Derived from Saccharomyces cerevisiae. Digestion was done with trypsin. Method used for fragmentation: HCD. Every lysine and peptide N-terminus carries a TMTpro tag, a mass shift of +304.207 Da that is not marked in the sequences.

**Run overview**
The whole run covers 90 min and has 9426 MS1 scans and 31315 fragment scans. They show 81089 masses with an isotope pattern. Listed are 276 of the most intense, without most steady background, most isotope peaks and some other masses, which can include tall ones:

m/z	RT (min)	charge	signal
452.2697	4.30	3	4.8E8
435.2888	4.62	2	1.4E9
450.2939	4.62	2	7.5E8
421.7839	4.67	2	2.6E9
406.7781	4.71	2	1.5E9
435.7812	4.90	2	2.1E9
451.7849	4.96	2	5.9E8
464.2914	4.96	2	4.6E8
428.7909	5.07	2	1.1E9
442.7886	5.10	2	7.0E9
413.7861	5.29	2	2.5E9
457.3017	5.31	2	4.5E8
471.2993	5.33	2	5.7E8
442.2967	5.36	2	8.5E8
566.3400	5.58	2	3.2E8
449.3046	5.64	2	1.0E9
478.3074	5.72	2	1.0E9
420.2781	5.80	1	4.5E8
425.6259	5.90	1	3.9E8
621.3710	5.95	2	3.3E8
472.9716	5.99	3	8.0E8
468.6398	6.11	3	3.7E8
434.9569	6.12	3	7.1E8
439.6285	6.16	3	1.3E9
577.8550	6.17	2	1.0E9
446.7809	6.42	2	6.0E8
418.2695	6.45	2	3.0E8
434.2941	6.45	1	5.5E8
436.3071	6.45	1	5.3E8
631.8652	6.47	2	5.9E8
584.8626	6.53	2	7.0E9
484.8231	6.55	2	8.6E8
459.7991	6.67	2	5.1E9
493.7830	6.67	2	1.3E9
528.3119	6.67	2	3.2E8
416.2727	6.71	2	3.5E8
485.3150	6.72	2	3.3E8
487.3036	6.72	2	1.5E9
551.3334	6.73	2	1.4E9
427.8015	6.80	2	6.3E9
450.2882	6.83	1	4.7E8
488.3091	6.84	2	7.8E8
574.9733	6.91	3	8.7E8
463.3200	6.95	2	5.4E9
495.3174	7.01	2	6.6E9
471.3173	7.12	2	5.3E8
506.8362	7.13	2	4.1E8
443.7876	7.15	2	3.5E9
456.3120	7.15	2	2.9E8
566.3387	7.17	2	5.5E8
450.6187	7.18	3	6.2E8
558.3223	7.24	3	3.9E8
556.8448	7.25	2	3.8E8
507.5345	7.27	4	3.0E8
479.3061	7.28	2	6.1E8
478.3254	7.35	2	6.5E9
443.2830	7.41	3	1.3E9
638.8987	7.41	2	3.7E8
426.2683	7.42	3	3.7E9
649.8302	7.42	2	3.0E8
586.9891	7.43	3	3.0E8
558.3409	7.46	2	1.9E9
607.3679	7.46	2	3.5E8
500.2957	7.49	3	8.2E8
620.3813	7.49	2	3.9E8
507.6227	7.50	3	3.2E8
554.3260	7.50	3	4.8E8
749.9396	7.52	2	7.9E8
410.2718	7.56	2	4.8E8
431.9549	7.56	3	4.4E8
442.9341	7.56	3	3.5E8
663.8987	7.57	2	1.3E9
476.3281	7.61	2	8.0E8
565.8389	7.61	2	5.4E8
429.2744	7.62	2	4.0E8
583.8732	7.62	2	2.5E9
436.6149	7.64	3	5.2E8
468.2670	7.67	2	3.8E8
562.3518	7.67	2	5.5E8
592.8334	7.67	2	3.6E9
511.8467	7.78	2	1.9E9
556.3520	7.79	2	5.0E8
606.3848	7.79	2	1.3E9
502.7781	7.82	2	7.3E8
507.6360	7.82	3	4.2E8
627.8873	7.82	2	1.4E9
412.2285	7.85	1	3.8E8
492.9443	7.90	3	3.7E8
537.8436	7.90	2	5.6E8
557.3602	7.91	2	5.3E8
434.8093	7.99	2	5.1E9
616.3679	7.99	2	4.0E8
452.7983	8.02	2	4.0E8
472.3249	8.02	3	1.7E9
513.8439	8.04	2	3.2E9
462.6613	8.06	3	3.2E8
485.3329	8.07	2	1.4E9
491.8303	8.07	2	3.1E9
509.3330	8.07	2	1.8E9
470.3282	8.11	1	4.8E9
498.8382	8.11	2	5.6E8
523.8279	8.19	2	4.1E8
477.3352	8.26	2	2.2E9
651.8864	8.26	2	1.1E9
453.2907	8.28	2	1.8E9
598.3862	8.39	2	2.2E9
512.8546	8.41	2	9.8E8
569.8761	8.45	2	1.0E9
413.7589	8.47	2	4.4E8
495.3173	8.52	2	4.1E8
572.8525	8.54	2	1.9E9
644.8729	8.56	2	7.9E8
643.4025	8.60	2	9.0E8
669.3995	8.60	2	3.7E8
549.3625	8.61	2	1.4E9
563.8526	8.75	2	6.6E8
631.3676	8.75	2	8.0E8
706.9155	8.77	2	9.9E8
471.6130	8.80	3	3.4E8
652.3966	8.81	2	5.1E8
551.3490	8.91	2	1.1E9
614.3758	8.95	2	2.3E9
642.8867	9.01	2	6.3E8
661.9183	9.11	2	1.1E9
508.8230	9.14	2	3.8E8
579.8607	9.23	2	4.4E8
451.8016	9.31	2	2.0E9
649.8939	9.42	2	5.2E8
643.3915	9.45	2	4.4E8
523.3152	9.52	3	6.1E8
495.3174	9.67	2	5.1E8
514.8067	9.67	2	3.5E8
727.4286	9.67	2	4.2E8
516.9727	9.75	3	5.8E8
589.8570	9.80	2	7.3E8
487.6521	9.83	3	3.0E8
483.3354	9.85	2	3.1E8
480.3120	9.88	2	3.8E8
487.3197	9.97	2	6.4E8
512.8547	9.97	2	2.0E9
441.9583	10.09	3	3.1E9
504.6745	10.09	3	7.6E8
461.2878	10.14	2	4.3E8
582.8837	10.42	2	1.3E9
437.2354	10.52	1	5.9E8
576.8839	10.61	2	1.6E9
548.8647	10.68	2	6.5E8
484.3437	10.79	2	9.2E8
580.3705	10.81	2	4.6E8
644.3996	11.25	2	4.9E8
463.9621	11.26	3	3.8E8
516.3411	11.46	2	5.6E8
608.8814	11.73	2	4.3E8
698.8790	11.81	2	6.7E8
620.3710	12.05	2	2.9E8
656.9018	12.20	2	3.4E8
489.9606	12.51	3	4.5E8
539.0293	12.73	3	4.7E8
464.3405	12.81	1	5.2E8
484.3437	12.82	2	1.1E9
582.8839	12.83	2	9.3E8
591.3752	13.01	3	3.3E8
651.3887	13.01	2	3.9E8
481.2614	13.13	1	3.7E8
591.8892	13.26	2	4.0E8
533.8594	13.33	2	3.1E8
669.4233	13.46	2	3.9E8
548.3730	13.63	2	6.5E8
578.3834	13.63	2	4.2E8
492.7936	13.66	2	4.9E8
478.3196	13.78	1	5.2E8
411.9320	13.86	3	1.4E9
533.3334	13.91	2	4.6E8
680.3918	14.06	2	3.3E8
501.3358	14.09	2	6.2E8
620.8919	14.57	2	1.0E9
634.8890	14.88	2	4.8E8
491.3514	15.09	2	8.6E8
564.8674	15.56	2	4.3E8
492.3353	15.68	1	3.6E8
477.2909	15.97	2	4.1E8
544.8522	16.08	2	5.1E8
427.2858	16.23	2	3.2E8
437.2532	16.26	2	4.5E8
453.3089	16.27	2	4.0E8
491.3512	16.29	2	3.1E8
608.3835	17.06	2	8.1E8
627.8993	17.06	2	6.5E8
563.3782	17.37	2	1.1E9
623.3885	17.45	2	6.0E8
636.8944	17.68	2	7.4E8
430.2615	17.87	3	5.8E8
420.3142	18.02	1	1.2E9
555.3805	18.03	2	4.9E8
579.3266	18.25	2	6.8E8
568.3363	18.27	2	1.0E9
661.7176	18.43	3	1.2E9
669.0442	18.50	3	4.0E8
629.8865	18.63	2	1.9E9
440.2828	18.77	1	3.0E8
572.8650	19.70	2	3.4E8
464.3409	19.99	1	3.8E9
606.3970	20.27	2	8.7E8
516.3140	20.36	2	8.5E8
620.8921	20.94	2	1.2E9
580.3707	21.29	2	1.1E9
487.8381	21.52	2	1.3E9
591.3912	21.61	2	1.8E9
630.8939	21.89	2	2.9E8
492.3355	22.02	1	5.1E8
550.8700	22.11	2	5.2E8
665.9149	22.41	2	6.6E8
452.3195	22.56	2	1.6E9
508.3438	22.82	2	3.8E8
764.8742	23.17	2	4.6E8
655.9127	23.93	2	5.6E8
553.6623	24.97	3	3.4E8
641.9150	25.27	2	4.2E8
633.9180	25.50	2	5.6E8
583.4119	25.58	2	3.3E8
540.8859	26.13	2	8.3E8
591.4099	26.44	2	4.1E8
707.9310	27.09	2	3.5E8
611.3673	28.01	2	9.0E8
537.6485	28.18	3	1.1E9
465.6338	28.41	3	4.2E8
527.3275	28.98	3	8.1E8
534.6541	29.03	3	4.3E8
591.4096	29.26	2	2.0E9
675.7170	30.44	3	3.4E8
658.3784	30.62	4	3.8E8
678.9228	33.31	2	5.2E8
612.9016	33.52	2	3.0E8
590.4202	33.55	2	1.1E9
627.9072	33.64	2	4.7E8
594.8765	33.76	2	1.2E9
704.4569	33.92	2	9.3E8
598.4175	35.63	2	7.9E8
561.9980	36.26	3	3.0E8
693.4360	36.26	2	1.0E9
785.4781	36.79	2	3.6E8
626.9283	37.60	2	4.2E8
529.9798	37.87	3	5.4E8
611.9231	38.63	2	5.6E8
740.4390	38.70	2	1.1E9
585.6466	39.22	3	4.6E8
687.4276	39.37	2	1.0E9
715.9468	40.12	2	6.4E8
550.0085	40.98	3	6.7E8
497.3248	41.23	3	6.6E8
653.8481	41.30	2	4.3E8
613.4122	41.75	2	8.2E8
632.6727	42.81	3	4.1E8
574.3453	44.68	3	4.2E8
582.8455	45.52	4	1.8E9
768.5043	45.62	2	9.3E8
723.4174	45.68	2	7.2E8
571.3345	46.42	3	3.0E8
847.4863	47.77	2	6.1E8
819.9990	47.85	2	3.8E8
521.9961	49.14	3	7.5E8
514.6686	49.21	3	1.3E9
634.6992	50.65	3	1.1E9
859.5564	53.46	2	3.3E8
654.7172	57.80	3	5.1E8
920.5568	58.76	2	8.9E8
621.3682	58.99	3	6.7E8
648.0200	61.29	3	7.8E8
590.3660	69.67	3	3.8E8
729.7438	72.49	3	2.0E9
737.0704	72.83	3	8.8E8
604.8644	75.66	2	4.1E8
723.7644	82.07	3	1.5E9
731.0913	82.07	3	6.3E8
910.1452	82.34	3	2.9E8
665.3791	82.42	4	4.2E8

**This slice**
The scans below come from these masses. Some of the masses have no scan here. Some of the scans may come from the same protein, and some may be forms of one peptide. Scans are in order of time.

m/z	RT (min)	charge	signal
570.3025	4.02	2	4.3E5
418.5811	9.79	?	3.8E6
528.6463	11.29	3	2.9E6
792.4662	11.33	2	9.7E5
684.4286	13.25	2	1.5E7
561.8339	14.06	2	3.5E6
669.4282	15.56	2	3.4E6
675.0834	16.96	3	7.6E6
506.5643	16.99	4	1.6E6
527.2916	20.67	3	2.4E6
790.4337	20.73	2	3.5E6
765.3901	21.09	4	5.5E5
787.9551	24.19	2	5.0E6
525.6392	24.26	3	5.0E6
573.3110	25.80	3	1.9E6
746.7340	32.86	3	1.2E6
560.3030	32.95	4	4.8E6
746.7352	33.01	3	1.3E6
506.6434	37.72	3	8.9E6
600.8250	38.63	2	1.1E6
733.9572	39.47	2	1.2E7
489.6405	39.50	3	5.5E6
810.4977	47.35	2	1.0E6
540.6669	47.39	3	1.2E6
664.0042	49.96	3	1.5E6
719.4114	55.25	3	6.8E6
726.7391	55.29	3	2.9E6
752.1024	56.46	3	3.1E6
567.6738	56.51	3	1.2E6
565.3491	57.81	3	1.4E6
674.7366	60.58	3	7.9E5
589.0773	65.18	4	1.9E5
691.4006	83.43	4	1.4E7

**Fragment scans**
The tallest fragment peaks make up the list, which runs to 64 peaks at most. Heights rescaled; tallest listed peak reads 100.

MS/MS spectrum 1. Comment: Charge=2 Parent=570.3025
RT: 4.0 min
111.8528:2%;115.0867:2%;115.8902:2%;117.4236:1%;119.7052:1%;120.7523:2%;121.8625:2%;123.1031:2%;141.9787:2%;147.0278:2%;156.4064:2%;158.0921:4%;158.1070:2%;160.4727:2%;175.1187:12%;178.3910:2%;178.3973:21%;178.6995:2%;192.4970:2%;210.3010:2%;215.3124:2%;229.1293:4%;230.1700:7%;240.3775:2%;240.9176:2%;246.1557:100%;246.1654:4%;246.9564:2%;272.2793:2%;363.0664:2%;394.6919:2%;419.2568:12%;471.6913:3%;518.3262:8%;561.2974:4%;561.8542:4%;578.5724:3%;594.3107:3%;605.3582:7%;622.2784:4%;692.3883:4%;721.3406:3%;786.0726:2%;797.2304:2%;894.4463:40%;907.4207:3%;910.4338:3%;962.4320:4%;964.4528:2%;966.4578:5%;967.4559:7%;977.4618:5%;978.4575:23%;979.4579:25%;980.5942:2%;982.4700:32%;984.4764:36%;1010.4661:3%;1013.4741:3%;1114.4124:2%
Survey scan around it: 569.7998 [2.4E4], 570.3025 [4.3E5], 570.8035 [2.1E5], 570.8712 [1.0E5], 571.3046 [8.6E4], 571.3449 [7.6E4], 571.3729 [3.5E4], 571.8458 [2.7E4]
Annotated peaks: 175.1187 y1 +R; 246.1557 y2 +A; 622.2784 y6; 721.3406 y7 +V; 419.2568 b1 +N; 518.3262 b2 +V; 605.3582 b3 +S; 692.3883 b4 +S; 894.4463 b6 +SD; 158.0921 y1-17; 229.1293 y2-17; 561.2974 precursor-18^2
ID: NVSSSDAR
Confidence: 0.98
From: ATP synthase subunit delta, mitochondrial (ATP16, Q12165)

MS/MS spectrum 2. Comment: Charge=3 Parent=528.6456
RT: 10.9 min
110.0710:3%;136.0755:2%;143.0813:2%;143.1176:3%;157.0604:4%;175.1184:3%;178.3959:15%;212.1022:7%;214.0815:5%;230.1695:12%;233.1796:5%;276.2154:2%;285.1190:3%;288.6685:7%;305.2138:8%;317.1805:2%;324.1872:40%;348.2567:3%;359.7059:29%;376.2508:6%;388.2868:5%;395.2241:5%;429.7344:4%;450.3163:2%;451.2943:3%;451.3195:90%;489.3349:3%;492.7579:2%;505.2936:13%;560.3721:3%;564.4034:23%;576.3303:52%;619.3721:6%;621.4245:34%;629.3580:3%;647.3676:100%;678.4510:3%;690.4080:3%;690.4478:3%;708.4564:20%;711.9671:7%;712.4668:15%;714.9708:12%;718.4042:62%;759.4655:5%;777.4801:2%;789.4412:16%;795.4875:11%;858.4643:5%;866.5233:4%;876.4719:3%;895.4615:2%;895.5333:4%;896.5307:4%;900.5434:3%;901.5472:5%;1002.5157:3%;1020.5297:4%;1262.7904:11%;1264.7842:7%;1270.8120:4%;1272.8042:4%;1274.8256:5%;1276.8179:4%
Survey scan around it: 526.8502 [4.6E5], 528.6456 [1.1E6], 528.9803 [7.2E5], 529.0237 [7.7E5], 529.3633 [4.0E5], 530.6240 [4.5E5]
Annotated peaks: 451.3195 y1 +K; 564.4034 y2 +L; 621.4245 y3 +G; 708.4564 y4 +S; 795.4875 y5 +S; 866.5233 y6 +A; 376.2508 b1 +A; 505.2936 b2 +E; 576.3303 b3 +A; 647.3676 b4 +A; 718.4042 b5 +A; 789.4412 b6 +A; 876.4719 b7 +S; 1020.5297 b9 +SG; 690.4478 y4-18; 777.4801 y5-18; 629.3580 b4-18; 858.4643 b7-18; 1002.5157 b9-18; 348.2567 a1; 619.3721 a4; 690.4080 a5; 143.0813 int AA; 305.2138 cleaved tag
ID: AEAAAASSGLK
Confidence: 0.99
From: ATP synthase subunit delta, mitochondrial (ATP16, Q12165)

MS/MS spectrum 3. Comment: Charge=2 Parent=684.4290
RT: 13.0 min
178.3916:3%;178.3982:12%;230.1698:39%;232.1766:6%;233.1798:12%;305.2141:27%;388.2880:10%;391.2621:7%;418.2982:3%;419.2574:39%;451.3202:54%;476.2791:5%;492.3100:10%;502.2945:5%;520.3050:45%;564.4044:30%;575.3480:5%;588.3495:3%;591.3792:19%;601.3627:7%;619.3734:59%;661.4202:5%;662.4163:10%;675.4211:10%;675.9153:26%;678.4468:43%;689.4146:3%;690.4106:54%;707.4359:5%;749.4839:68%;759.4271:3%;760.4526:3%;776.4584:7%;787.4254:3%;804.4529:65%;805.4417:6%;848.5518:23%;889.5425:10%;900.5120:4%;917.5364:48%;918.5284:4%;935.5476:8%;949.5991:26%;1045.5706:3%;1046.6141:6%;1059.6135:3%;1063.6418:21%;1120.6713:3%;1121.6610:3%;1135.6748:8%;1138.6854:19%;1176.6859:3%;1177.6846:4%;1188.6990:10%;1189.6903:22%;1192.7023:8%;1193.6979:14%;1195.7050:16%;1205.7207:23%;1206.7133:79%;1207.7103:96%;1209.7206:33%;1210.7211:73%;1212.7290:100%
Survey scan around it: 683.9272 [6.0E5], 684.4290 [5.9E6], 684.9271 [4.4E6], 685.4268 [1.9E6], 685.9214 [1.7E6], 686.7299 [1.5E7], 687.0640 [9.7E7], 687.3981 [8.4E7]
Annotated peaks: 451.3202 y1 +K; 564.4044 y2 +L; 678.4468 y3 +N; 749.4839 y4 +A; 848.5518 y5 +V; 949.5991 y6 +T; 419.2574 b1 +N; 520.3050 b2 +T; 619.3734 b3 +V; 690.4106 b4 +A; 804.4529 b5 +N; 917.5364 b6 +L; 661.4202 y3-17; 502.2945 b2-18; 601.3627 b3-18; 787.4254 b5-17; 900.5120 b6-17; 391.2621 a1; 492.3100 a2; 591.3792 a3; 662.4163 a4; 776.4584 a5; 889.5425 a6; 675.4211 precursor-18^2; 675.9153 precursor-17^2; 305.2141 cleaved tag
ID: NTVANLK
Confidence: 0.99
From: Heat shock protein homolog SSE1 (SSE1, P32589)

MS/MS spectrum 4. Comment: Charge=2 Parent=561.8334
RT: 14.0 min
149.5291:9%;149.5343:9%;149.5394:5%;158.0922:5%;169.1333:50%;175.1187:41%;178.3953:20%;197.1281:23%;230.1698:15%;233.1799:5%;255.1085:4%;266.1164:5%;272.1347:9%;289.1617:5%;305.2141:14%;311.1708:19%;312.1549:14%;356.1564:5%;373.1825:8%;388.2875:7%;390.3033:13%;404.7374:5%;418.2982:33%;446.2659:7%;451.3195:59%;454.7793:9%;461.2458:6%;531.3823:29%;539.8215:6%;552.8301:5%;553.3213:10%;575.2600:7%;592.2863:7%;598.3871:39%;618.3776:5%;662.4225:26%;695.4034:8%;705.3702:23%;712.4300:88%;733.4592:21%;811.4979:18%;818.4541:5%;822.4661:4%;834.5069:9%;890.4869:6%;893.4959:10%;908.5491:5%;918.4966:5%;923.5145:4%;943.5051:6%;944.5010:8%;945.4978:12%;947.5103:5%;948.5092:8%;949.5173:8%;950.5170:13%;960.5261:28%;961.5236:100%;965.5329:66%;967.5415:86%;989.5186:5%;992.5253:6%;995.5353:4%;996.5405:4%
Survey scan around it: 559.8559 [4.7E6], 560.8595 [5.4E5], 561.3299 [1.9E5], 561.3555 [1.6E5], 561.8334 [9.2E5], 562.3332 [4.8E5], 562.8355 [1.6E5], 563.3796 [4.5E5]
Annotated peaks: 175.1187 y1 +R; 289.1617 y2 +N; 461.2458 y4 +AT; 592.2863 y5 +M; 705.3702 y6 +I; 418.2982 b1 +I; 531.3823 b2 +I; 662.4225 b3 +M; 733.4592 b4 +A; 834.5069 b5 +T; 158.0922 y1-17; 272.1347 y2-17; 373.1825 y3-17; 575.2600 y5-17; 390.3033 a1; 552.8301 precursor-18^2; 553.3213 precursor-17^2; 305.2141 cleaved tag
ID: IIMATNR
Confidence: 0.99
From: 26S proteasome regulatory subunit 8 homolog (RPT6, Q01939) (or a close relative)

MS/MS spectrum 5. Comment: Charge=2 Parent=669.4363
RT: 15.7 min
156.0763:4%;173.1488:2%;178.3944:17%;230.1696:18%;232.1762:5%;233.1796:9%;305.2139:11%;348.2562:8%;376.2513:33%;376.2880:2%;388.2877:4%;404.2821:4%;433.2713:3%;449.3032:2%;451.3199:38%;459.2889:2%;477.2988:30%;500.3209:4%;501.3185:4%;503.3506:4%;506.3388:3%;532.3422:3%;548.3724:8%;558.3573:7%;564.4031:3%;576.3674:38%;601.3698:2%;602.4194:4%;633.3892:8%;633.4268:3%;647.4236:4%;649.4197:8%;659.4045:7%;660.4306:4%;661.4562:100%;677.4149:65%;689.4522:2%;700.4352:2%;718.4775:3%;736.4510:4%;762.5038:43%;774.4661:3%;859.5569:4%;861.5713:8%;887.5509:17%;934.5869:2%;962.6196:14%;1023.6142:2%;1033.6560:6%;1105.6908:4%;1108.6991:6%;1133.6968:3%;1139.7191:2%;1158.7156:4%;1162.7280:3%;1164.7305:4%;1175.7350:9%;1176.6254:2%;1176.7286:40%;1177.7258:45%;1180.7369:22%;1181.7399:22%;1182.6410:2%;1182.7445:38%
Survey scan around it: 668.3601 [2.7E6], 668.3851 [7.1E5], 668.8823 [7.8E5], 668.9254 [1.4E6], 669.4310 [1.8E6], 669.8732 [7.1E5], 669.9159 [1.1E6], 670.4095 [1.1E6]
Annotated peaks: 451.3199 y1 +K; 564.4031 y2 +I; 661.4562 y3 +P; 762.5038 y4 +T; 861.5713 y5 +V; 962.6196 y6 +T; 376.2513 b1 +A; 477.2988 b2 +T; 576.3674 b3 +V; 677.4149 b4 +T; 774.4661 b5 +P; 887.5509 b6 +I; 459.2889 b2-18; 558.3573 b3-18; 659.4045 b4-18; 348.2562 a1; 449.3032 a2; 548.3724 a3; 649.4197 a4; 859.5569 a6; 660.4306 precursor-18^2; 305.2139 cleaved tag
ID: ATVTPIK
Confidence: 0.99
From: Pyruvate dehydrogenase complex protein X component, mitochondrial (PDX1, P16451)

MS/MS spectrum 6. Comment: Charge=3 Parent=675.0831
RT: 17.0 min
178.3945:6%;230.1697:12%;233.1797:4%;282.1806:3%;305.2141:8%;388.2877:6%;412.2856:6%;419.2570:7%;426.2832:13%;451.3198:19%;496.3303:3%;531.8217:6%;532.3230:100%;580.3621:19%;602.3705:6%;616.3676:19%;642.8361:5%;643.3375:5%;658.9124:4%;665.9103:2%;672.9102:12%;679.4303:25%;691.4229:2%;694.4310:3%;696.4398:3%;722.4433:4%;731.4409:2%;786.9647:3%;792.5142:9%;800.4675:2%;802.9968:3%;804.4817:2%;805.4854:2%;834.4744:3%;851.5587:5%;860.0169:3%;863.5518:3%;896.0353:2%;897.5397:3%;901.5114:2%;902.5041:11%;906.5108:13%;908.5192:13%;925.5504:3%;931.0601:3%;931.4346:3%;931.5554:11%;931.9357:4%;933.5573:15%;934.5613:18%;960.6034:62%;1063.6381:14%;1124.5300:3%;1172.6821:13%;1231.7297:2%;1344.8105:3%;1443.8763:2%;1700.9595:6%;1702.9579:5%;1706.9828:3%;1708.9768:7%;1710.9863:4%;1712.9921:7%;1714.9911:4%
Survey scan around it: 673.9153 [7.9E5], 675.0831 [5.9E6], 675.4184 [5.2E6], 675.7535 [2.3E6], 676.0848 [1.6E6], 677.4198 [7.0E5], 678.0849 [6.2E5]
Annotated peaks: 451.3198 y1 +K; 580.3621 y2 +E; 679.4303 y3 +V; 792.5142 y4 +I; 863.5518 y5 +A; 960.6034 y6 +P; 1172.6821 y8 +PD; 802.9968 y9^2 +K; 419.2570 b1 +N; 851.5587 b2 +K; 426.2832 b2^2; 1063.6381 b4 +PD; 532.3230 b4^2; 1231.7297 b6 +PA; 616.3676 b6^2; 1344.8105 b7 +I; 672.9102 b7^2; 1443.8763 b8 +V; 722.4433 b8^2; 786.9647 b9^2 +E; 282.1806 int PAI; 305.2141 cleaved tag
ID: NKPDPAIVEK
Confidence: 0.99
From: Ribonucleoside-diphosphate reductase small chain 1 (RNR2, P09938)

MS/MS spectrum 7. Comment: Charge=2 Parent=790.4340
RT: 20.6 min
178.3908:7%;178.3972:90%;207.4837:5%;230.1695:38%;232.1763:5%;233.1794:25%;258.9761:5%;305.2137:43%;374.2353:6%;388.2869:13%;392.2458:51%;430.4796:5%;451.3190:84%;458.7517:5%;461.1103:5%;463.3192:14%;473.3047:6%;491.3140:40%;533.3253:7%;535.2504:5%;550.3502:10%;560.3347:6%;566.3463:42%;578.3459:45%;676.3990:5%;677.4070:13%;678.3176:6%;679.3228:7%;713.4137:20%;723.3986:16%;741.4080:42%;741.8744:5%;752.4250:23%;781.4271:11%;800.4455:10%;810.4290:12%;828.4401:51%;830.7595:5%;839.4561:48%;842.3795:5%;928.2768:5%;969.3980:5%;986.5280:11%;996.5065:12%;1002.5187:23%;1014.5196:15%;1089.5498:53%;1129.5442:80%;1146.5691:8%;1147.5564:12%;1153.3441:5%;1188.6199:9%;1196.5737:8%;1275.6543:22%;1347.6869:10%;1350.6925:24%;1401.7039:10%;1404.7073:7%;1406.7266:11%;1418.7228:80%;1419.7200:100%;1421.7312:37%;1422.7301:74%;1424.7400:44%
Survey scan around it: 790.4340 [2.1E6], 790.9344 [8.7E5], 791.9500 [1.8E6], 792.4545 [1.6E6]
Annotated peaks: 451.3190 y1 +K; 566.3463 y2 +D; 752.4250 y3 +W; 839.4561 y4 +S; 1002.5187 y5 +Y; 1089.5498 y6 +S; 1188.6199 y7 +V; 392.2458 b1 +S; 491.3140 b2 +V; 578.3459 b3 +S; 741.4080 b4 +Y; 828.4401 b5 +S; 1014.5196 b6 +W; 1129.5442 b7 +D; 473.3047 b2-18; 560.3347 b3-18; 723.3986 b4-18; 810.4290 b5-18; 996.5065 b6-18; 463.3192 a2; 550.3502 a3; 713.4137 a4; 800.4455 a5; 986.5280 a6; 781.4271 precursor-18^2; 305.2137 cleaved tag
ID: SVSYSWDK
Confidence: 0.99
From: Heat shock protein homolog SSE1 (SSE1, P32589)

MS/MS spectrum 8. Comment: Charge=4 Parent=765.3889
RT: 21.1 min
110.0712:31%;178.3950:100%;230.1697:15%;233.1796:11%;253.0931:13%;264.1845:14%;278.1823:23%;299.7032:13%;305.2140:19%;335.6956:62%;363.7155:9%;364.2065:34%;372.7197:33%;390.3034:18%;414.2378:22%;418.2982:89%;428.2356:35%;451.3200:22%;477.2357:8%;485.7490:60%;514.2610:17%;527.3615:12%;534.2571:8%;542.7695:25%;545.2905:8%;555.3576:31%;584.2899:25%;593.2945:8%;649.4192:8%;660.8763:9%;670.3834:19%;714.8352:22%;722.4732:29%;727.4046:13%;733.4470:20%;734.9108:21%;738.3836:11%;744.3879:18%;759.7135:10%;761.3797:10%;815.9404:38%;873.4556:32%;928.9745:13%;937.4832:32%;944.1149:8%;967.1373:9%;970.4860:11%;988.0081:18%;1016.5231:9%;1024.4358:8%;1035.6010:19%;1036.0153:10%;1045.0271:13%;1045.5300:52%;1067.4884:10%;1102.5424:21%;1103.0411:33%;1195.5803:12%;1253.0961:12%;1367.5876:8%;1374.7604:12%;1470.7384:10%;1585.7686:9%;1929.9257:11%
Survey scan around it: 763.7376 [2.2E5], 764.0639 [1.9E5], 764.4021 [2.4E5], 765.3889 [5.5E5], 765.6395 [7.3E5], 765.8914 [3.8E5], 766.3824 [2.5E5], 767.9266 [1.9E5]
Annotated peaks: 451.3200 y1 +K; 722.4732 y4 +GTL; 1035.6010 y7 +PTD; 660.8763 y9^2 +ER; 815.9404 y11^2 +YF; 873.4556 y12^2 +D; 937.4832 y13^2 +Q; 988.0081 y14^2 +T; 1016.5231 y15^2 +G; 1045.0271 y16^2 +G; 1102.5424 y17^2 +D; 418.2982 b1 +I; 555.3576 b2 +H; 278.1823 b2^2; 670.3834 b3 +D; 335.6956 b3^2; 727.4046 b4 +G; 364.2065 b4^2; 428.2356 b5^2 +Q; 970.4860 b6 +D; 485.7490 b6^2; 514.2610 b7^2 +G; 542.7695 b8^2 +G; 593.2945 b9^2 +T; 714.8352 b11^2 +QD; 928.9745 y13-17^2; 1036.0153 y16-18^2; 477.2357 b6-17^2; 534.2571 b8-17^2; 584.2899 b9-18^2; 390.3034 a1; 527.3615 a2; 253.0931 int HD; 110.0712 immonium H; 305.2140 cleaved tag; 1103.0411 y17^2 13C
ID: IHDGQDGGTQDYFERPTDGTLK
Confidence: 0.99
From: Probable circularly permuted 1,3-beta-glucanase TOS1 (TOS1, P38288)

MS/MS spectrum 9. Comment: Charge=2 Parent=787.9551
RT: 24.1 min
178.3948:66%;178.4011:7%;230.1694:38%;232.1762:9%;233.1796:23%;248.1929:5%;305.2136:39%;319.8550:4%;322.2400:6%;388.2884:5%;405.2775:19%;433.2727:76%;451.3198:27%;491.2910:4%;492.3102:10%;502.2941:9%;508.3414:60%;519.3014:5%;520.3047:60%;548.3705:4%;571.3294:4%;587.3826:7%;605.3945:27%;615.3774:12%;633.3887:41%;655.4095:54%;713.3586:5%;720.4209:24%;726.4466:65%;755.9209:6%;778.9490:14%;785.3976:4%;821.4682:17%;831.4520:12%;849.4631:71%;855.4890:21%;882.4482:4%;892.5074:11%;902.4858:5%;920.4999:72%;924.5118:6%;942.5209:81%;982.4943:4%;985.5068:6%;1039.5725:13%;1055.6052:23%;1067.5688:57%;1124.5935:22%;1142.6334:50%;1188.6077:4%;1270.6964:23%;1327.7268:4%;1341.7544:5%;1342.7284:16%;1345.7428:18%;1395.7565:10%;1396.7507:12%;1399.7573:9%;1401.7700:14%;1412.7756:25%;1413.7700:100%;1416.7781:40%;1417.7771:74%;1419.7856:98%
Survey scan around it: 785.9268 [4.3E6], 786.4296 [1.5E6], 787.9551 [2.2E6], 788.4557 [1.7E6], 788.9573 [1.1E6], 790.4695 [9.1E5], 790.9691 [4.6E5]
Annotated peaks: 451.3198 y1 +K; 508.3414 y2 +G; 655.4095 y3 +F; 726.4466 y4 +A; 855.4890 y5 +E; 942.5209 y6 +S; 1055.6052 y7 +I; 1142.6334 y8 +S; 433.2727 b1 +Q; 520.3047 b2 +S; 633.3887 b3 +I; 720.4209 b4 +S; 849.4631 b5 +E; 920.4999 b6 +A; 1067.5688 b7 +F; 1124.5935 b8 +G; 924.5118 y6-18; 519.3014 y7-18^2; 502.2941 b2-18; 615.3774 b3-18; 831.4520 b5-18; 902.4858 b6-18; 405.2775 a1; 492.3102 a2; 605.3945 a3; 821.4682 a5; 892.5074 a6; 1039.5725 a7; 778.9490 precursor-18^2; 305.2136 cleaved tag
ID: QSISEAFGK
Confidence: 0.99
From: Heat shock protein homolog SSE1 (SSE1, P32589)

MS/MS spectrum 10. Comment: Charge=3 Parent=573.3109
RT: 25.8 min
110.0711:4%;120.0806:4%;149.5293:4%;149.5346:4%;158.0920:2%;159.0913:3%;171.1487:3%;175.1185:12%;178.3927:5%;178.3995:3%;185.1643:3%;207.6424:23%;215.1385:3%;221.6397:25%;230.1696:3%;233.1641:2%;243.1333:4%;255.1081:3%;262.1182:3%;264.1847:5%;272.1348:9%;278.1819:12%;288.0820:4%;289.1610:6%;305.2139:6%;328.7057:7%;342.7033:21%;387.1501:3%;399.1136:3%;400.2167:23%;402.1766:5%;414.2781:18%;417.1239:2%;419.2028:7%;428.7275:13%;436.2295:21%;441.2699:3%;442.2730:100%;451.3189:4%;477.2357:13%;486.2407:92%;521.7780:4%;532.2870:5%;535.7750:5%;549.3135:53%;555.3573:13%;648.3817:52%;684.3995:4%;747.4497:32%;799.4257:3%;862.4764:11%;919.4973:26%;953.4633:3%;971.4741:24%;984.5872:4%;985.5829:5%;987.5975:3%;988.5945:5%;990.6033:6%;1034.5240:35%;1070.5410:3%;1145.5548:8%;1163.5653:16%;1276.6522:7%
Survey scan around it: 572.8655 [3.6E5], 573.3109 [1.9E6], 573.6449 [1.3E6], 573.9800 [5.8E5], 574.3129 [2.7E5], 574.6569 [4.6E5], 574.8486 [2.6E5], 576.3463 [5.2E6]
Annotated peaks: 175.1185 y1 +R; 289.1610 y2 +N; 436.2295 y3 +F; 549.3135 y4 +L; 648.3817 y5 +V; 747.4497 y6 +V; 862.4764 y7 +D; 919.4973 y8 +G; 1034.5240 y9 +D; 1163.5653 y10 +E; 1276.6522 y11 +L; 442.2730 b1 +H; 221.6397 b1^2; 555.3573 b2 +L; 278.1819 b2^2; 684.3995 b3 +E; 342.7033 b3^2; 799.4257 b4 +D; 400.2167 b4^2; 428.7275 b5^2 +G; 971.4741 b6 +D; 486.2407 b6^2; 1070.5410 b7 +V; 535.7750 b7^2; 158.0920 y1-17; 272.1348 y2-17; 419.2028 y3-17; 532.2870 y4-17; 1145.5548 y10-18; 953.4633 b6-18; 477.2357 b6-18^2; 414.2781 a1; 215.1385 int LE-28; 243.1333 int LE; 262.1182 int FN; 288.0820 int DGD; 387.1501 int DGDV; 417.1239 int EDGD; 110.0711 immonium H; 120.0806 immonium F; 305.2139 cleaved tag
ID: HLEDGDVVLFNR
Confidence: 0.99
From: DNA-directed RNA polymerase III subunit RPC1 (RPO31, P04051)

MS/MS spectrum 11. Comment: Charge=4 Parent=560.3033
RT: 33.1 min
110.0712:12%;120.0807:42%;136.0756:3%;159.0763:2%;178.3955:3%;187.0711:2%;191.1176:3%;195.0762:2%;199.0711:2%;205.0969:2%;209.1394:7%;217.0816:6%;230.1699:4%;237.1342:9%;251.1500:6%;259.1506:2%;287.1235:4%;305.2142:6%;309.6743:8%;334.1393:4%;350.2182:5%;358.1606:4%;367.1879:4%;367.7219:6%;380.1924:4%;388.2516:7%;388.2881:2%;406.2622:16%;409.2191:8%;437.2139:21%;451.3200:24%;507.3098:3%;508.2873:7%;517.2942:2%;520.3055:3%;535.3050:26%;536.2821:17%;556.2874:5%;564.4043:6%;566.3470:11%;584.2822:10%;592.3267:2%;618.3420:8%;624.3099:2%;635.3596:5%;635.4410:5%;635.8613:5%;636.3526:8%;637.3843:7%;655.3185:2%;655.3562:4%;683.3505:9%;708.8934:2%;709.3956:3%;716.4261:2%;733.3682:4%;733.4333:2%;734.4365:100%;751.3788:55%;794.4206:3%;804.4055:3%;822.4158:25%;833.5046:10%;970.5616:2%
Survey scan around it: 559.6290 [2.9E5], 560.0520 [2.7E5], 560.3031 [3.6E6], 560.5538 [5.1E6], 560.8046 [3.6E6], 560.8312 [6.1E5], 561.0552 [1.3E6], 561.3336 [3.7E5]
Annotated peaks: 451.3200 y1 +K; 566.3470 y2 +D; 637.3843 y3 +A; 734.4365 y4 +P; 367.7219 y4^2; 833.5046 y5 +V; 970.5616 y6 +H; 635.3596 y9^2 +GEI; 708.8934 y10^2 +F; 406.2622 b1 +T; 535.3050 b2 +E; 636.3526 b3 +T; 751.3788 b4 +D; 822.4158 b5 +A; 716.4261 y4-18; 517.2942 b2-18; 618.3420 b3-18; 733.3682 b4-18; 804.4055 b5-18; 507.3098 a2; 794.4206 a5; 159.0763 int DA-28; 187.0711 int DA; 199.0711 int TD-18; 205.0969 int FG; 209.1394 int HV-28; 217.0816 int TD; 237.1342 int HV; 251.1500 int IH; 334.1393 int DAF; 350.2182 int IHV; 380.1924 int EIH; 437.2139 int GEIH; 110.0712 immonium H; 120.0807 immonium F; 305.2142 cleaved tag; 635.8613 y9^2 13C; 709.3956 y10^2 13C
ID: TETDAFGEIHVPADK
Confidence: 0.99
From: Fumarate hydratase, mitochondrial (FUM1, P08417)

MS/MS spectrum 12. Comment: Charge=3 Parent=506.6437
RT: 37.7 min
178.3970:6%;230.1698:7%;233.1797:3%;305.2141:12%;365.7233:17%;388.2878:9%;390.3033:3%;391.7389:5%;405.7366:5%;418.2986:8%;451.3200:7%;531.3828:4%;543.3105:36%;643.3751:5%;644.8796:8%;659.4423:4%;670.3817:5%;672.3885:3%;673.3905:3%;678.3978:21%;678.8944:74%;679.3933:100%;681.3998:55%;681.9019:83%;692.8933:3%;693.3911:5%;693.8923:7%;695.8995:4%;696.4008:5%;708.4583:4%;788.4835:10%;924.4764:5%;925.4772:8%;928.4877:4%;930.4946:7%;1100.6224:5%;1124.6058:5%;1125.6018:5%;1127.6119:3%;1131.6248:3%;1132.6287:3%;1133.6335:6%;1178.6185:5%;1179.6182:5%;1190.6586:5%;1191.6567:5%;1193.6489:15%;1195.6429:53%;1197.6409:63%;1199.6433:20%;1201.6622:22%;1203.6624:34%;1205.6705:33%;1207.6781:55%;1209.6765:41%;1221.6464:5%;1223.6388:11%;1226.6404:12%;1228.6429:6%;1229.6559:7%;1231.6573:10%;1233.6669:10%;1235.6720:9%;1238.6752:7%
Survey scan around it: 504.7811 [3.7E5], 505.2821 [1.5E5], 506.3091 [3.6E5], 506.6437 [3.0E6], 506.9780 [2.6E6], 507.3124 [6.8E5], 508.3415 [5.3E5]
Annotated peaks: no ion series assigned
ID: none found

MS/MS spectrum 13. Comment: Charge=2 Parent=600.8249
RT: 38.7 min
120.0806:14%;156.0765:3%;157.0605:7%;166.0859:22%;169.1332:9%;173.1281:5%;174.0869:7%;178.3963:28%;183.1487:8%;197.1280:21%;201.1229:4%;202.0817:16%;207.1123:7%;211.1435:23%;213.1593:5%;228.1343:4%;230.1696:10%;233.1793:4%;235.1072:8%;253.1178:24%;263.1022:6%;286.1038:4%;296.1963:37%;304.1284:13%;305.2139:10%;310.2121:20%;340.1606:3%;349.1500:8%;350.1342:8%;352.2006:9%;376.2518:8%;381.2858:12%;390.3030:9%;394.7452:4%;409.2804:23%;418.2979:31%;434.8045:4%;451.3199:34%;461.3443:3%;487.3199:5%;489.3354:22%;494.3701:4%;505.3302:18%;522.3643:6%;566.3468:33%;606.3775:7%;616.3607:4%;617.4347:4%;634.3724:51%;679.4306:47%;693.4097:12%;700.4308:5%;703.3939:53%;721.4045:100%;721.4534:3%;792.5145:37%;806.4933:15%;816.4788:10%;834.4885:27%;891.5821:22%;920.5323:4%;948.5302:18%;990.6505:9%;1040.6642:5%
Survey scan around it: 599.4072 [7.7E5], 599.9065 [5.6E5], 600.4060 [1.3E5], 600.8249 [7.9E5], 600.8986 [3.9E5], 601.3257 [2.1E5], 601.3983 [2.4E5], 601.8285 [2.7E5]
Annotated peaks: 166.0859 y1 +F; 253.1178 y2 +S; 418.2979 b1 +L; 505.3302 b2 +S; 634.3724 b3 +E; 721.4045 b4 +S; 834.4885 b5 +L; 948.5302 b6 +N; 235.1072 y2-18; 349.1500 y3-18; 350.1342 y3-17; 487.3199 b2-18; 616.3607 b3-18; 703.3939 b4-18; 816.4788 b5-18; 390.3030 a1; 606.3775 a3; 693.4097 a4; 806.4933 a5; 920.5323 a6; 173.1281 int SL-28; 174.0869 int NS-28; 201.1229 int SL; 202.0817 int NS; 228.1343 int LN; 120.0806 immonium F; 305.2139 cleaved tag
ID: LSESLNSF
Confidence: 0.99
From: Pyruvate dehydrogenase complex protein X component, mitochondrial (PDX1, P16451)

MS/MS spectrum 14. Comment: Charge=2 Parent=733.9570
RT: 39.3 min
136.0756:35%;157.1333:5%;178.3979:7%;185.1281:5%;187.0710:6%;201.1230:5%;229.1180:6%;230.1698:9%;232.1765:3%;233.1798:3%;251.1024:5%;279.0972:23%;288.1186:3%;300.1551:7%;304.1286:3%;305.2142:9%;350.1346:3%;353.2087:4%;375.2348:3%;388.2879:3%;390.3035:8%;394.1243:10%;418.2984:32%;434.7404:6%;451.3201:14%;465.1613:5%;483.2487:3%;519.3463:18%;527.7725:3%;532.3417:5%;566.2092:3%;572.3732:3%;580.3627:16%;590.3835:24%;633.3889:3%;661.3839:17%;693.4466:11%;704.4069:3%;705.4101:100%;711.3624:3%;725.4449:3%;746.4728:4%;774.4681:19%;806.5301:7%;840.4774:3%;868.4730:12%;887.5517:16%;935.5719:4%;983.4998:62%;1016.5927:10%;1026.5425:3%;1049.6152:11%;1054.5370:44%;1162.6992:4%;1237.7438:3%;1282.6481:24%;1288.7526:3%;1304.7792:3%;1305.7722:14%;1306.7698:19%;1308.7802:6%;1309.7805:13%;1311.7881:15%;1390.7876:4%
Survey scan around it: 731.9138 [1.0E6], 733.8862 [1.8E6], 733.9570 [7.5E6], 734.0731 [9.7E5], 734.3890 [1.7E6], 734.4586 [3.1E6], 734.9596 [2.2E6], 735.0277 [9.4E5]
Annotated peaks: 451.3201 y1 +K; 580.3627 y2 +E; 693.4466 y3 +I; 806.5301 y4 +L; 935.5719 y5 +E; 1049.6152 y6 +N; 418.2984 b1 +L; 532.3417 b2 +N; 661.3839 b3 +E; 774.4681 b4 +L; 887.5517 b5 +I; 1016.5927 b6 +E; 390.3035 a1; 633.3889 a3; 746.4728 a4; 725.4449 precursor-17^2; 305.2142 cleaved tag
ID: LNELIEK
Confidence: 0.98
From: Heat shock protein homolog SSE1 (SSE1, P32589) (or a close relative)

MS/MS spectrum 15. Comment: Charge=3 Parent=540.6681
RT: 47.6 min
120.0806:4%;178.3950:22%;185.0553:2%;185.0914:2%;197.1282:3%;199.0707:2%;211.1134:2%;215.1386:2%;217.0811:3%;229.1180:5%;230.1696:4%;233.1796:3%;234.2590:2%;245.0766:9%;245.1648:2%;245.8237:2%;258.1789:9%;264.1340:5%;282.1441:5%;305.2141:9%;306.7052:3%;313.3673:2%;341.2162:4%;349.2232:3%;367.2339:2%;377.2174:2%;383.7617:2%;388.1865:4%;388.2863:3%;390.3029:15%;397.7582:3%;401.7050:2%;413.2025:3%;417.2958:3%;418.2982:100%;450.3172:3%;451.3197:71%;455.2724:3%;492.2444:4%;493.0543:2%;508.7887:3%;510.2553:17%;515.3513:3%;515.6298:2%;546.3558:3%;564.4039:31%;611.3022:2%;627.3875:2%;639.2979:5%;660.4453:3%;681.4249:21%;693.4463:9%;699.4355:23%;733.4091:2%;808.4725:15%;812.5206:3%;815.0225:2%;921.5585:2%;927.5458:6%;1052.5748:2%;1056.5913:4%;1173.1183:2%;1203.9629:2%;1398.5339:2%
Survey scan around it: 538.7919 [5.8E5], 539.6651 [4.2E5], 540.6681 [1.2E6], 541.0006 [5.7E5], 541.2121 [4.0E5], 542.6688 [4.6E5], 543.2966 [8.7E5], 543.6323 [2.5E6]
Annotated peaks: 451.3197 y1 +K; 564.4039 y2 +L; 693.4463 y3 +E; 808.4725 y4 +D; 921.5585 y5 +L; 418.2982 b1 +L; 515.3513 b2 +P; 699.4355 b4 +PS; 812.5206 b5 +L; 927.5458 b6 +D; 1056.5913 b7 +E; 681.4249 b4-18; 390.3029 a1; 185.0914 int PS; 217.0811 int DE-28; 229.1180 int LD; 245.0766 int DE; 264.1340 int PPS-18; 282.1441 int PPS; 413.2025 int PSLD; 510.2553 int PPSLD; 639.2979 int PPSLDE; 305.2141 cleaved tag
ID: LPPSLDELK
Confidence: 0.99
From: Serine/threonine-protein phosphatase 2B catalytic subunit A2 (CMP2, P14747)

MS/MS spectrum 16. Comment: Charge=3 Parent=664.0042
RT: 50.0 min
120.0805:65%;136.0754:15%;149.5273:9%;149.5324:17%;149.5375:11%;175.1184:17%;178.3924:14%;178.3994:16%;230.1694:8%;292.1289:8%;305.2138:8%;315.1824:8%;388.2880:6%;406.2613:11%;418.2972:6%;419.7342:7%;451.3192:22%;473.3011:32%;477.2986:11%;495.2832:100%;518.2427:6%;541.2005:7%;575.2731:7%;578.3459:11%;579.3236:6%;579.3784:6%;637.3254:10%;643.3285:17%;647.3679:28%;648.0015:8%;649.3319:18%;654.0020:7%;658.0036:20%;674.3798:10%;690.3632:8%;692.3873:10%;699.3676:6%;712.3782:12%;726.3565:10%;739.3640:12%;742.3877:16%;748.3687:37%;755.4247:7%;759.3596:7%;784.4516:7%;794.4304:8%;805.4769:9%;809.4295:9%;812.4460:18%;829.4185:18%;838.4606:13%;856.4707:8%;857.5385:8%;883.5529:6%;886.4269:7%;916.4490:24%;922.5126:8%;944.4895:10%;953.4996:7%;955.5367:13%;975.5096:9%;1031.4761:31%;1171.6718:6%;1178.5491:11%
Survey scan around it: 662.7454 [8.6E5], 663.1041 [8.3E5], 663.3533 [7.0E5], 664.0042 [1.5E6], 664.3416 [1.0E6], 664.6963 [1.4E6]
Annotated peaks: 175.1184 y1 +R; 579.3236 y4 +QYL; 742.3877 y5 +Y; 829.4185 y6 +S; 916.4490 y7 +S; 1031.4761 y8 +D; 1178.5491 y9 +F; 406.2613 b1 +T; 477.2986 b2 +A; 578.3459 b3 +T; 812.4460 b5 +SF; 647.3679 b4-18; 794.4304 b5-18; 784.4516 a5; 120.0805 immonium F; 136.0754 immonium Y; 305.2138 cleaved tag
ID: TATSFFDSSYQYLR
Confidence: 0.90
From: Ribonuclease P protein component, mitochondrial (RPM2, Q02773)

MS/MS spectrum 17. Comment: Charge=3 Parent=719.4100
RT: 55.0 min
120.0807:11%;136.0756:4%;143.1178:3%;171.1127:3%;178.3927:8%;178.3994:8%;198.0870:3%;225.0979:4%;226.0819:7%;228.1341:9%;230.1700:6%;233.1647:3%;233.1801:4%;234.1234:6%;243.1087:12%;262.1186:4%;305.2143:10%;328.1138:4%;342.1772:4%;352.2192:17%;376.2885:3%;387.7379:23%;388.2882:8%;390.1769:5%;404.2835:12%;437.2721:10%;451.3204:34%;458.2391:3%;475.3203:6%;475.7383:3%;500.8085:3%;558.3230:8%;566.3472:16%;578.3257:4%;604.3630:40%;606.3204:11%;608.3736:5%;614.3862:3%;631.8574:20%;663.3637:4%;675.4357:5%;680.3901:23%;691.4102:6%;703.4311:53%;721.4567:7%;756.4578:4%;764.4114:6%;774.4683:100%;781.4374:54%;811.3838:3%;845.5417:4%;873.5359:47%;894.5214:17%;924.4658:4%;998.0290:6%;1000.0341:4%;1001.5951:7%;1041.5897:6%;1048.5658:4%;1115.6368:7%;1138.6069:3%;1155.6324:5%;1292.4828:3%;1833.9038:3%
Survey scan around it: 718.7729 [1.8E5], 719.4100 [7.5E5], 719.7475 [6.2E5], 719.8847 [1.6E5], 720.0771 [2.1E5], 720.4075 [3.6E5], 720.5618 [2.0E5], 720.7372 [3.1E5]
Annotated peaks: 451.3204 y1 +K; 566.3472 y2 +D; 680.3901 y3 +N; 781.4374 y4 +T; 894.5214 y5 +I; 1041.5897 y6 +F; 1155.6324 y7 +N; 578.3257 y7^2; 404.2835 b1 +V; 475.3203 b2 +A; 604.3630 b3 +E; 703.4311 b4 +V; 774.4683 b5 +A; 873.5359 b6 +V; 1001.5951 b7 +Q; 1115.6368 b8 +N; 663.3637 y3-17; 764.4114 y4-17; 1138.6069 y7-17; 756.4578 b5-18; 376.2885 a1; 675.4357 a4; 845.5417 a6; 143.1178 int VA-28; 171.1127 int VA; 228.1341 int VQ; 234.1234 int NF-28; 243.1087 int QN; 262.1186 int NF; 342.1772 int VQN; 390.1769 int QNF; 120.0807 immonium F; 305.2143 cleaved tag
ID: VAEVAVQNFITNDK
Confidence: 0.99
From: Eukaryotic peptide chain release factor subunit 1 (SUP45, P12385)

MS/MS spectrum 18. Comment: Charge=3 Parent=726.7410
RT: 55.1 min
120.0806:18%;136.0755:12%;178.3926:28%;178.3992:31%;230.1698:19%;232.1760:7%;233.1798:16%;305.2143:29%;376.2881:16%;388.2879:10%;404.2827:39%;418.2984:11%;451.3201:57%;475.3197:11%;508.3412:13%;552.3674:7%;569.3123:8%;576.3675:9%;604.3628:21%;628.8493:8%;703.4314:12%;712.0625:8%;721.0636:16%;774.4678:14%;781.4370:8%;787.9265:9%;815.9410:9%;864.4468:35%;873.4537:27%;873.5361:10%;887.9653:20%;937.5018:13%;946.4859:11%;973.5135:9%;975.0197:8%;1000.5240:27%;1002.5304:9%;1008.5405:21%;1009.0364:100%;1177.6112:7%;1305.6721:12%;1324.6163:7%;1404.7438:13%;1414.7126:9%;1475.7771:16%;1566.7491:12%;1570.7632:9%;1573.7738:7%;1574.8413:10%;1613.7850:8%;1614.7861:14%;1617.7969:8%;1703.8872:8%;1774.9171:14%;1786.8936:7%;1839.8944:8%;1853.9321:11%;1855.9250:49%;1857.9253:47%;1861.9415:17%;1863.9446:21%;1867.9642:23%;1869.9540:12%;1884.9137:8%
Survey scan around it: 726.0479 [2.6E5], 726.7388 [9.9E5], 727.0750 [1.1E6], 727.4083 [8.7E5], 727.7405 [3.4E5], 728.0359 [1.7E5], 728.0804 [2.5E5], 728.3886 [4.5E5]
Against scan 17, the neutral mass is about 21.99 Da heavier. Shared peaks include that scan's b1, b2, b3, b4, b5, b6 and y1. Moved by the same mass: that scan's y7 to 1177.6112.
Annotated peaks: 451.3201 y1 +K; 1177.6112 y7; 1305.6721 y8 +Q; 1404.7438 y9 +V; 1475.7771 y10 +A; 1574.8413 y11 +V; 787.9265 y11^2; 1703.8872 y12 +E; 1774.9171 y13 +A; 887.9653 y13^2; 404.2827 b1 +V; 475.3197 b2 +A; 604.3628 b3 +E; 703.4314 b4 +V; 774.4678 b5 +A; 873.5361 b6 +V; 376.2881 a1; 576.3675 a3; 721.0636 precursor-17^3; 120.0806 immonium F; 305.2143 cleaved tag
ID: VAEVAVQNFITNDK + a sodium ion in place of a proton (+21.982 Da) (site open)
Confidence: 0.90
From: Eukaryotic peptide chain release factor subunit 1 (SUP45, P12385)

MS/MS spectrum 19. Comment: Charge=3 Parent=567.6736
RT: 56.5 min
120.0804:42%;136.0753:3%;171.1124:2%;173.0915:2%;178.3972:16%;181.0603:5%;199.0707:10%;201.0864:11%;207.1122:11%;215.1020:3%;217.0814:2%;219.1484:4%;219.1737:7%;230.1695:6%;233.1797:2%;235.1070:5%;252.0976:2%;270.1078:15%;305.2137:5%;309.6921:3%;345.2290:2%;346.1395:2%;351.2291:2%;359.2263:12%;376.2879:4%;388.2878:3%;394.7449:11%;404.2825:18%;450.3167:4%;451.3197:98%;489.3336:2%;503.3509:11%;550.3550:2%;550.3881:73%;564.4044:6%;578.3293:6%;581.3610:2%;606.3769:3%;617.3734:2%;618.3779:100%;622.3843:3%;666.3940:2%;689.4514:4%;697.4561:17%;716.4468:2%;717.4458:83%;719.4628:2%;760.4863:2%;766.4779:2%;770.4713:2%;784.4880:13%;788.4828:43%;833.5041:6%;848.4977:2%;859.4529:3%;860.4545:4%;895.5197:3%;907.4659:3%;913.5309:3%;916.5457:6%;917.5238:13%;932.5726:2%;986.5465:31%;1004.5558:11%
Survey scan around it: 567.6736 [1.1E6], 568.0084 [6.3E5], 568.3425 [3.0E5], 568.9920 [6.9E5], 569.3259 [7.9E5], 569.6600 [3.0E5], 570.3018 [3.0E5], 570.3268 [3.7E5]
Annotated peaks: 451.3197 y1 +K; 550.3881 y2 +V; 697.4561 y3 +F; 784.4880 y4 +S; 913.5309 y5 +E; 404.2825 b1 +V; 503.3509 b2 +V; 618.3779 b3 +D; 717.4458 b4 +V; 788.4828 b5 +A; 917.5238 b6 +E; 1004.5558 b7 +S; 766.4779 y4-18; 895.5197 y5-18; 770.4713 b5-18; 986.5465 b7-18; 376.2879 a1; 689.4514 a4; 760.4863 a5; 171.1124 int VA; 173.0915 int AE-28; 199.0707 int ES-18; 201.0864 int AE; 207.1122 int SF-28; 215.1020 int VD; 217.0814 int ES; 235.1070 int SF; 120.0804 immonium F; 305.2137 cleaved tag
ID: VVDVAESFVK
Confidence: 0.99
From: Silent chromatin protein ESC1 (ESC1, Q03661)

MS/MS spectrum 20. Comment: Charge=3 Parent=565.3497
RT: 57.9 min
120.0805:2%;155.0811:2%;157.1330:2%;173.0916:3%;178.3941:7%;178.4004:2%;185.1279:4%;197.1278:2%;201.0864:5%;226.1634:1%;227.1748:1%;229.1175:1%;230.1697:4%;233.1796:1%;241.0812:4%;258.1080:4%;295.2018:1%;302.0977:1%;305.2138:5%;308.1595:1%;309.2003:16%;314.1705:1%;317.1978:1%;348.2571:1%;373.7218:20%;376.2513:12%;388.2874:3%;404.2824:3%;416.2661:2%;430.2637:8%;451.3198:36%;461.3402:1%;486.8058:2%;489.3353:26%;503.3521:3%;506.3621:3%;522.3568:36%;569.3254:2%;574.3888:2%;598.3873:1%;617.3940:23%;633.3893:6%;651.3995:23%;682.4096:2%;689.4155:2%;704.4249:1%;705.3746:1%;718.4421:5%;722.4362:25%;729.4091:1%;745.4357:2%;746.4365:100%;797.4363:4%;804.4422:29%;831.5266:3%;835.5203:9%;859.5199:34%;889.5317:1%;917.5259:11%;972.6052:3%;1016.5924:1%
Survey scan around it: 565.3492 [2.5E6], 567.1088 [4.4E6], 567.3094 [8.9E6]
Annotated peaks: 451.3198 y1 +K; 226.1634 y1^2; 522.3568 y2 +A; 651.3995 y3 +E; 722.4362 y4 +A; 835.5203 y5 +L; 376.2513 b1 +A; 489.3353 b2 +I; 617.3940 b3 +Q; 746.4365 b4 +E; 859.5199 b5 +I; 972.6052 b6 +L; 633.3893 y3-18; 317.1978 y3-18^2; 704.4249 y4-18; 729.4091 b4-17; 348.2571 a1; 461.3402 a2; 718.4421 a4; 831.5266 a5; 157.1330 int LA-28; 173.0916 int AE-28; 185.1279 int LA; 201.0864 int AE; 227.1748 int IL; 258.1080 int QE; 314.1705 int LAE; 305.2138 cleaved tag
ID: AIQEILAEAK
Confidence: 0.99
From: Probable oxidoreductase ENV9 (ENV9, Q08651)

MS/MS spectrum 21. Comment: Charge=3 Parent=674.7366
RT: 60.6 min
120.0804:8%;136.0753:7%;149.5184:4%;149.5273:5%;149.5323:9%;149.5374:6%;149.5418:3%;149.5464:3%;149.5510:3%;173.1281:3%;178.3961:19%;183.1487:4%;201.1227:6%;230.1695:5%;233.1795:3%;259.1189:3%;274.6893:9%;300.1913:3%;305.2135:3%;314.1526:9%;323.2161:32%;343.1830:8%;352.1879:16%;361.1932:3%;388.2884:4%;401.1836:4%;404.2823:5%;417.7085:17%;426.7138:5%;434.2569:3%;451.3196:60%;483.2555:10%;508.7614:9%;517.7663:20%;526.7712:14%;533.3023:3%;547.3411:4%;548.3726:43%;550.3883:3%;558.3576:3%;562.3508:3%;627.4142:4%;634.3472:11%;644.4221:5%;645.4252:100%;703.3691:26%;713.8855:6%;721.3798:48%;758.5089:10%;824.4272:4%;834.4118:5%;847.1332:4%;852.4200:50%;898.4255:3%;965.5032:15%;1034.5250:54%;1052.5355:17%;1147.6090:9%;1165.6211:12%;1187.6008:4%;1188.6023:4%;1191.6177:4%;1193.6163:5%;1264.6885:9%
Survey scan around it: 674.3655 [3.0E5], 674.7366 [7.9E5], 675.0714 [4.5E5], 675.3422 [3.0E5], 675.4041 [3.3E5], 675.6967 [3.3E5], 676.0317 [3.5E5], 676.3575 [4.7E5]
Annotated peaks: 451.3196 y1 +K; 548.3726 y2 +P; 274.6893 y2^2; 645.4252 y3 +P; 323.2161 y3^2; 758.5089 y4 +I; 533.3023 b3 +GNG; 634.3472 b4 +T; 721.3798 b5 +S; 852.4200 b6 +M; 965.5032 b7 +I; 1052.5355 b8 +S; 1165.6211 b9 +L; 1264.6885 b10 +V; 627.4142 y3-18; 703.3691 b5-18; 834.4118 b6-18; 1034.5250 b8-18; 1147.6090 b9-18; 824.4272 a6; 173.1281 int IS-28; 201.1227 int IS; 300.1913 int SLV; 305.2135 cleaved tag
ID: GNGTSMISLVIPPK
Confidence: 0.99
From: Eukaryotic peptide chain release factor subunit 1 (SUP45, P12385)

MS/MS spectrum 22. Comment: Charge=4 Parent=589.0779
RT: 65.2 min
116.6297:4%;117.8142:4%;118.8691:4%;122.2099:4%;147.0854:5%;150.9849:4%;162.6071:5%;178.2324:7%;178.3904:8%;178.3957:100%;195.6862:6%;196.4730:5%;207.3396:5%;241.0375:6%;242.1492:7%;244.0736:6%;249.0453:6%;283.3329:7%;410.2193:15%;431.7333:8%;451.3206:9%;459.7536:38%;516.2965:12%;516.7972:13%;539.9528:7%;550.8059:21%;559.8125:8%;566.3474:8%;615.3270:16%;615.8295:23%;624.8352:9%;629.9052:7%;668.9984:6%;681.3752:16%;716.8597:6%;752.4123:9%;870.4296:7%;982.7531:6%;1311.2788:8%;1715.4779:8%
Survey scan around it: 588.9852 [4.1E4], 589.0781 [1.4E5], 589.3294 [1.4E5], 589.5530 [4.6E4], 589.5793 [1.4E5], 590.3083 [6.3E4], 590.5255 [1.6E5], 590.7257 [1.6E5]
Annotated peaks: 451.3206 y1 +K; 566.3474 y2 +D; 681.3752 y3 +D; 752.4123 y4 +A; 410.2193 b4^2; 459.7536 b5^2 +V; 516.2965 b6^2 +L; 559.8125 b7^2 +S; 431.7333 y5-18^2; 550.8059 b7-18^2; 615.3270 b8-18^2; 516.7972 b6^2 13C; 615.8295 b8-18^2 13C
ID: FHTEVLSELLQADDK
Confidence: 0.99
From: Eukaryotic peptide chain release factor subunit 1 (SUP45, P12385)

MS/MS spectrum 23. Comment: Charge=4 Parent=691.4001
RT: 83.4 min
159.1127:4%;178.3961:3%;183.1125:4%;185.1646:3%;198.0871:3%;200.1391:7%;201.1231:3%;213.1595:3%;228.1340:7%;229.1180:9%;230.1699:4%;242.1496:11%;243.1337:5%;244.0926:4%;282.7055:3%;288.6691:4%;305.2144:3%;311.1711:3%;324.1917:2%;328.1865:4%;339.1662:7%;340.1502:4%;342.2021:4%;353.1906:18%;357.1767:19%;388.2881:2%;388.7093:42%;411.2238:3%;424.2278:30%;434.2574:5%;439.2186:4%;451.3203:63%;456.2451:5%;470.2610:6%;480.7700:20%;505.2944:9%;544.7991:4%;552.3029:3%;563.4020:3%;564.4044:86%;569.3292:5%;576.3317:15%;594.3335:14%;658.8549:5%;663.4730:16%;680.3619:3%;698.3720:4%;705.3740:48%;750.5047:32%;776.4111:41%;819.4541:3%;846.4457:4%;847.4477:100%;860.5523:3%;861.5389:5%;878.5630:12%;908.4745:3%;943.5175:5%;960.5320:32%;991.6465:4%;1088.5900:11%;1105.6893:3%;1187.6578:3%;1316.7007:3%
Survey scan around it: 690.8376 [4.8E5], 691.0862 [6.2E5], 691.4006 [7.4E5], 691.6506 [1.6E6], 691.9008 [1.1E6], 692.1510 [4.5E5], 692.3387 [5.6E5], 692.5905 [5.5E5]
Annotated peaks: 451.3203 y1 +K; 564.4044 y2 +L; 282.7055 y2^2; 663.4730 y3 +V; 750.5047 y4 +S; 878.5630 y5 +Q; 991.6465 y6 +L; 1105.6893 y7 +N; 434.2574 b1 +E; 505.2944 b2 +A; 576.3317 b3 +A; 705.3740 b4 +E; 776.4111 b5 +A; 847.4477 b6 +A; 960.5320 b7 +I; 1088.5900 b8 +Q; 1187.6578 b9 +V; 1316.7007 b10 +E; 860.5523 y5-18; 861.5389 y5-17; 819.4541 a6; 185.1646 int VL-28; 200.1391 int QV-28; 201.1231 int VE-28; 213.1595 int VL; 228.1340 int QV; 229.1180 int VE; 242.1496 int IQ; 243.1337 int LE; 244.0926 int EN; 324.1917 int EVL-18; 328.1865 int VEV; 339.1662 int QVE-18; 342.2021 int EVL; 357.1767 int QVE; 456.2451 int QVEV; 470.2610 int IQVE; 305.2144 cleaved tag
ID: EAAEAAIQVEVLENLQSVLK
Confidence: 0.99
From: ATP synthase subunit delta, mitochondrial (ATP16, Q12165)

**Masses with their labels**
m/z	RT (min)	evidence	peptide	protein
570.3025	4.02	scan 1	NVSSSDAR	ATP16
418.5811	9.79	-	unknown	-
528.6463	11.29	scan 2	AEAAAASSGLK	ATP16
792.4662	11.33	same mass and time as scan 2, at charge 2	AEAAAASSGLK	ATP16
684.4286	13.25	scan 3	NTVANLK	SSE1
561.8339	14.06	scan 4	IIMATNR	RPT6 (or a close relative)
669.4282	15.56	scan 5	ATVTPIK	PDX1
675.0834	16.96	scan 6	NKPDPAIVEK	RNR2
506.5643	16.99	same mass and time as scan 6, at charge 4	NKPDPAIVEK	RNR2
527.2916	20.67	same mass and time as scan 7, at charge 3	SVSYSWDK	SSE1
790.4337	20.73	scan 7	SVSYSWDK	SSE1
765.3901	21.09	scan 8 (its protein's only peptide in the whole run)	IHDGQDGGTQDYFERPTDGTLK	TOS1 (rests on one peptide)
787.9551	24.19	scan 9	QSISEAFGK	SSE1
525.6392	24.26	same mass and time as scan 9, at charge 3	QSISEAFGK	SSE1
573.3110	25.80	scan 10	HLEDGDVVLFNR	RPO31
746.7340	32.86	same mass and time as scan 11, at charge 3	TETDAFGEIHVPADK	FUM1
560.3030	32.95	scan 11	TETDAFGEIHVPADK	FUM1
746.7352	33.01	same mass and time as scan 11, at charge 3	TETDAFGEIHVPADK	FUM1
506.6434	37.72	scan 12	unknown	-
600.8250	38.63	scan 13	LSESLNSF	PDX1
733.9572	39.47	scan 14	LNELIEK	SSE1 (or a close relative)
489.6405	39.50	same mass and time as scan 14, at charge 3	LNELIEK	SSE1 (or a close relative)
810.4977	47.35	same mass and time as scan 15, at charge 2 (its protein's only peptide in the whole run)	LPPSLDELK	CMP2 (rests on one peptide)
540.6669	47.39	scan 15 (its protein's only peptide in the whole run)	LPPSLDELK	CMP2 (rests on one peptide)
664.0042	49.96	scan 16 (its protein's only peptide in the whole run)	TATSFFDSSYQYLR	RPM2 (rests on one peptide)
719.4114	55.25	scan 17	VAEVAVQNFITNDK	SUP45
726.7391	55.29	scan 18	VAEVAVQNFITNDK, carrying a sodium ion in place of a proton (+21.982 Da) at an undetermined site	SUP45
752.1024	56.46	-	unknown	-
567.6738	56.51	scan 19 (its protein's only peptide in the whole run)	VVDVAESFVK	ESC1 (rests on one peptide)
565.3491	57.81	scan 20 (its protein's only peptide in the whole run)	AIQEILAEAK	ENV9 (rests on one peptide)
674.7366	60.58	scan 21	GNGTSMISLVIPPK	SUP45
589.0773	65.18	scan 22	FHTEVLSELLQADDK	SUP45
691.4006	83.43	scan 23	EAAEAAIQVEVLENLQSVLK	ATP16

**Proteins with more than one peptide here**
- Scans 1, 2 and 23: 3 peptides of ATP synthase subunit delta, mitochondrial (ATP16, Q12165). These scans cover residues 23-33 and 133-160 of its 160 residues.
- Scans 3, 7, 9 and 14: 4 peptides of Heat shock protein homolog SSE1 (SSE1, P32589). These scans cover residues 63-69, 352-360, 401-408 and 547-553 of its 693 residues. 1 of the peptides could also come from a close relative.
- Scans 5 and 13: 2 peptides of Pyruvate dehydrogenase complex protein X component, mitochondrial (PDX1, P16451). These scans cover residues 151-157 and 281-288 of its 410 residues.
- Scans 17, 18, 21 and 22: 3 peptides of Eukaryotic peptide chain release factor subunit 1 (SUP45, P12385). These scans cover residues 26-39, 128-142 and 202-215 of its 437 residues.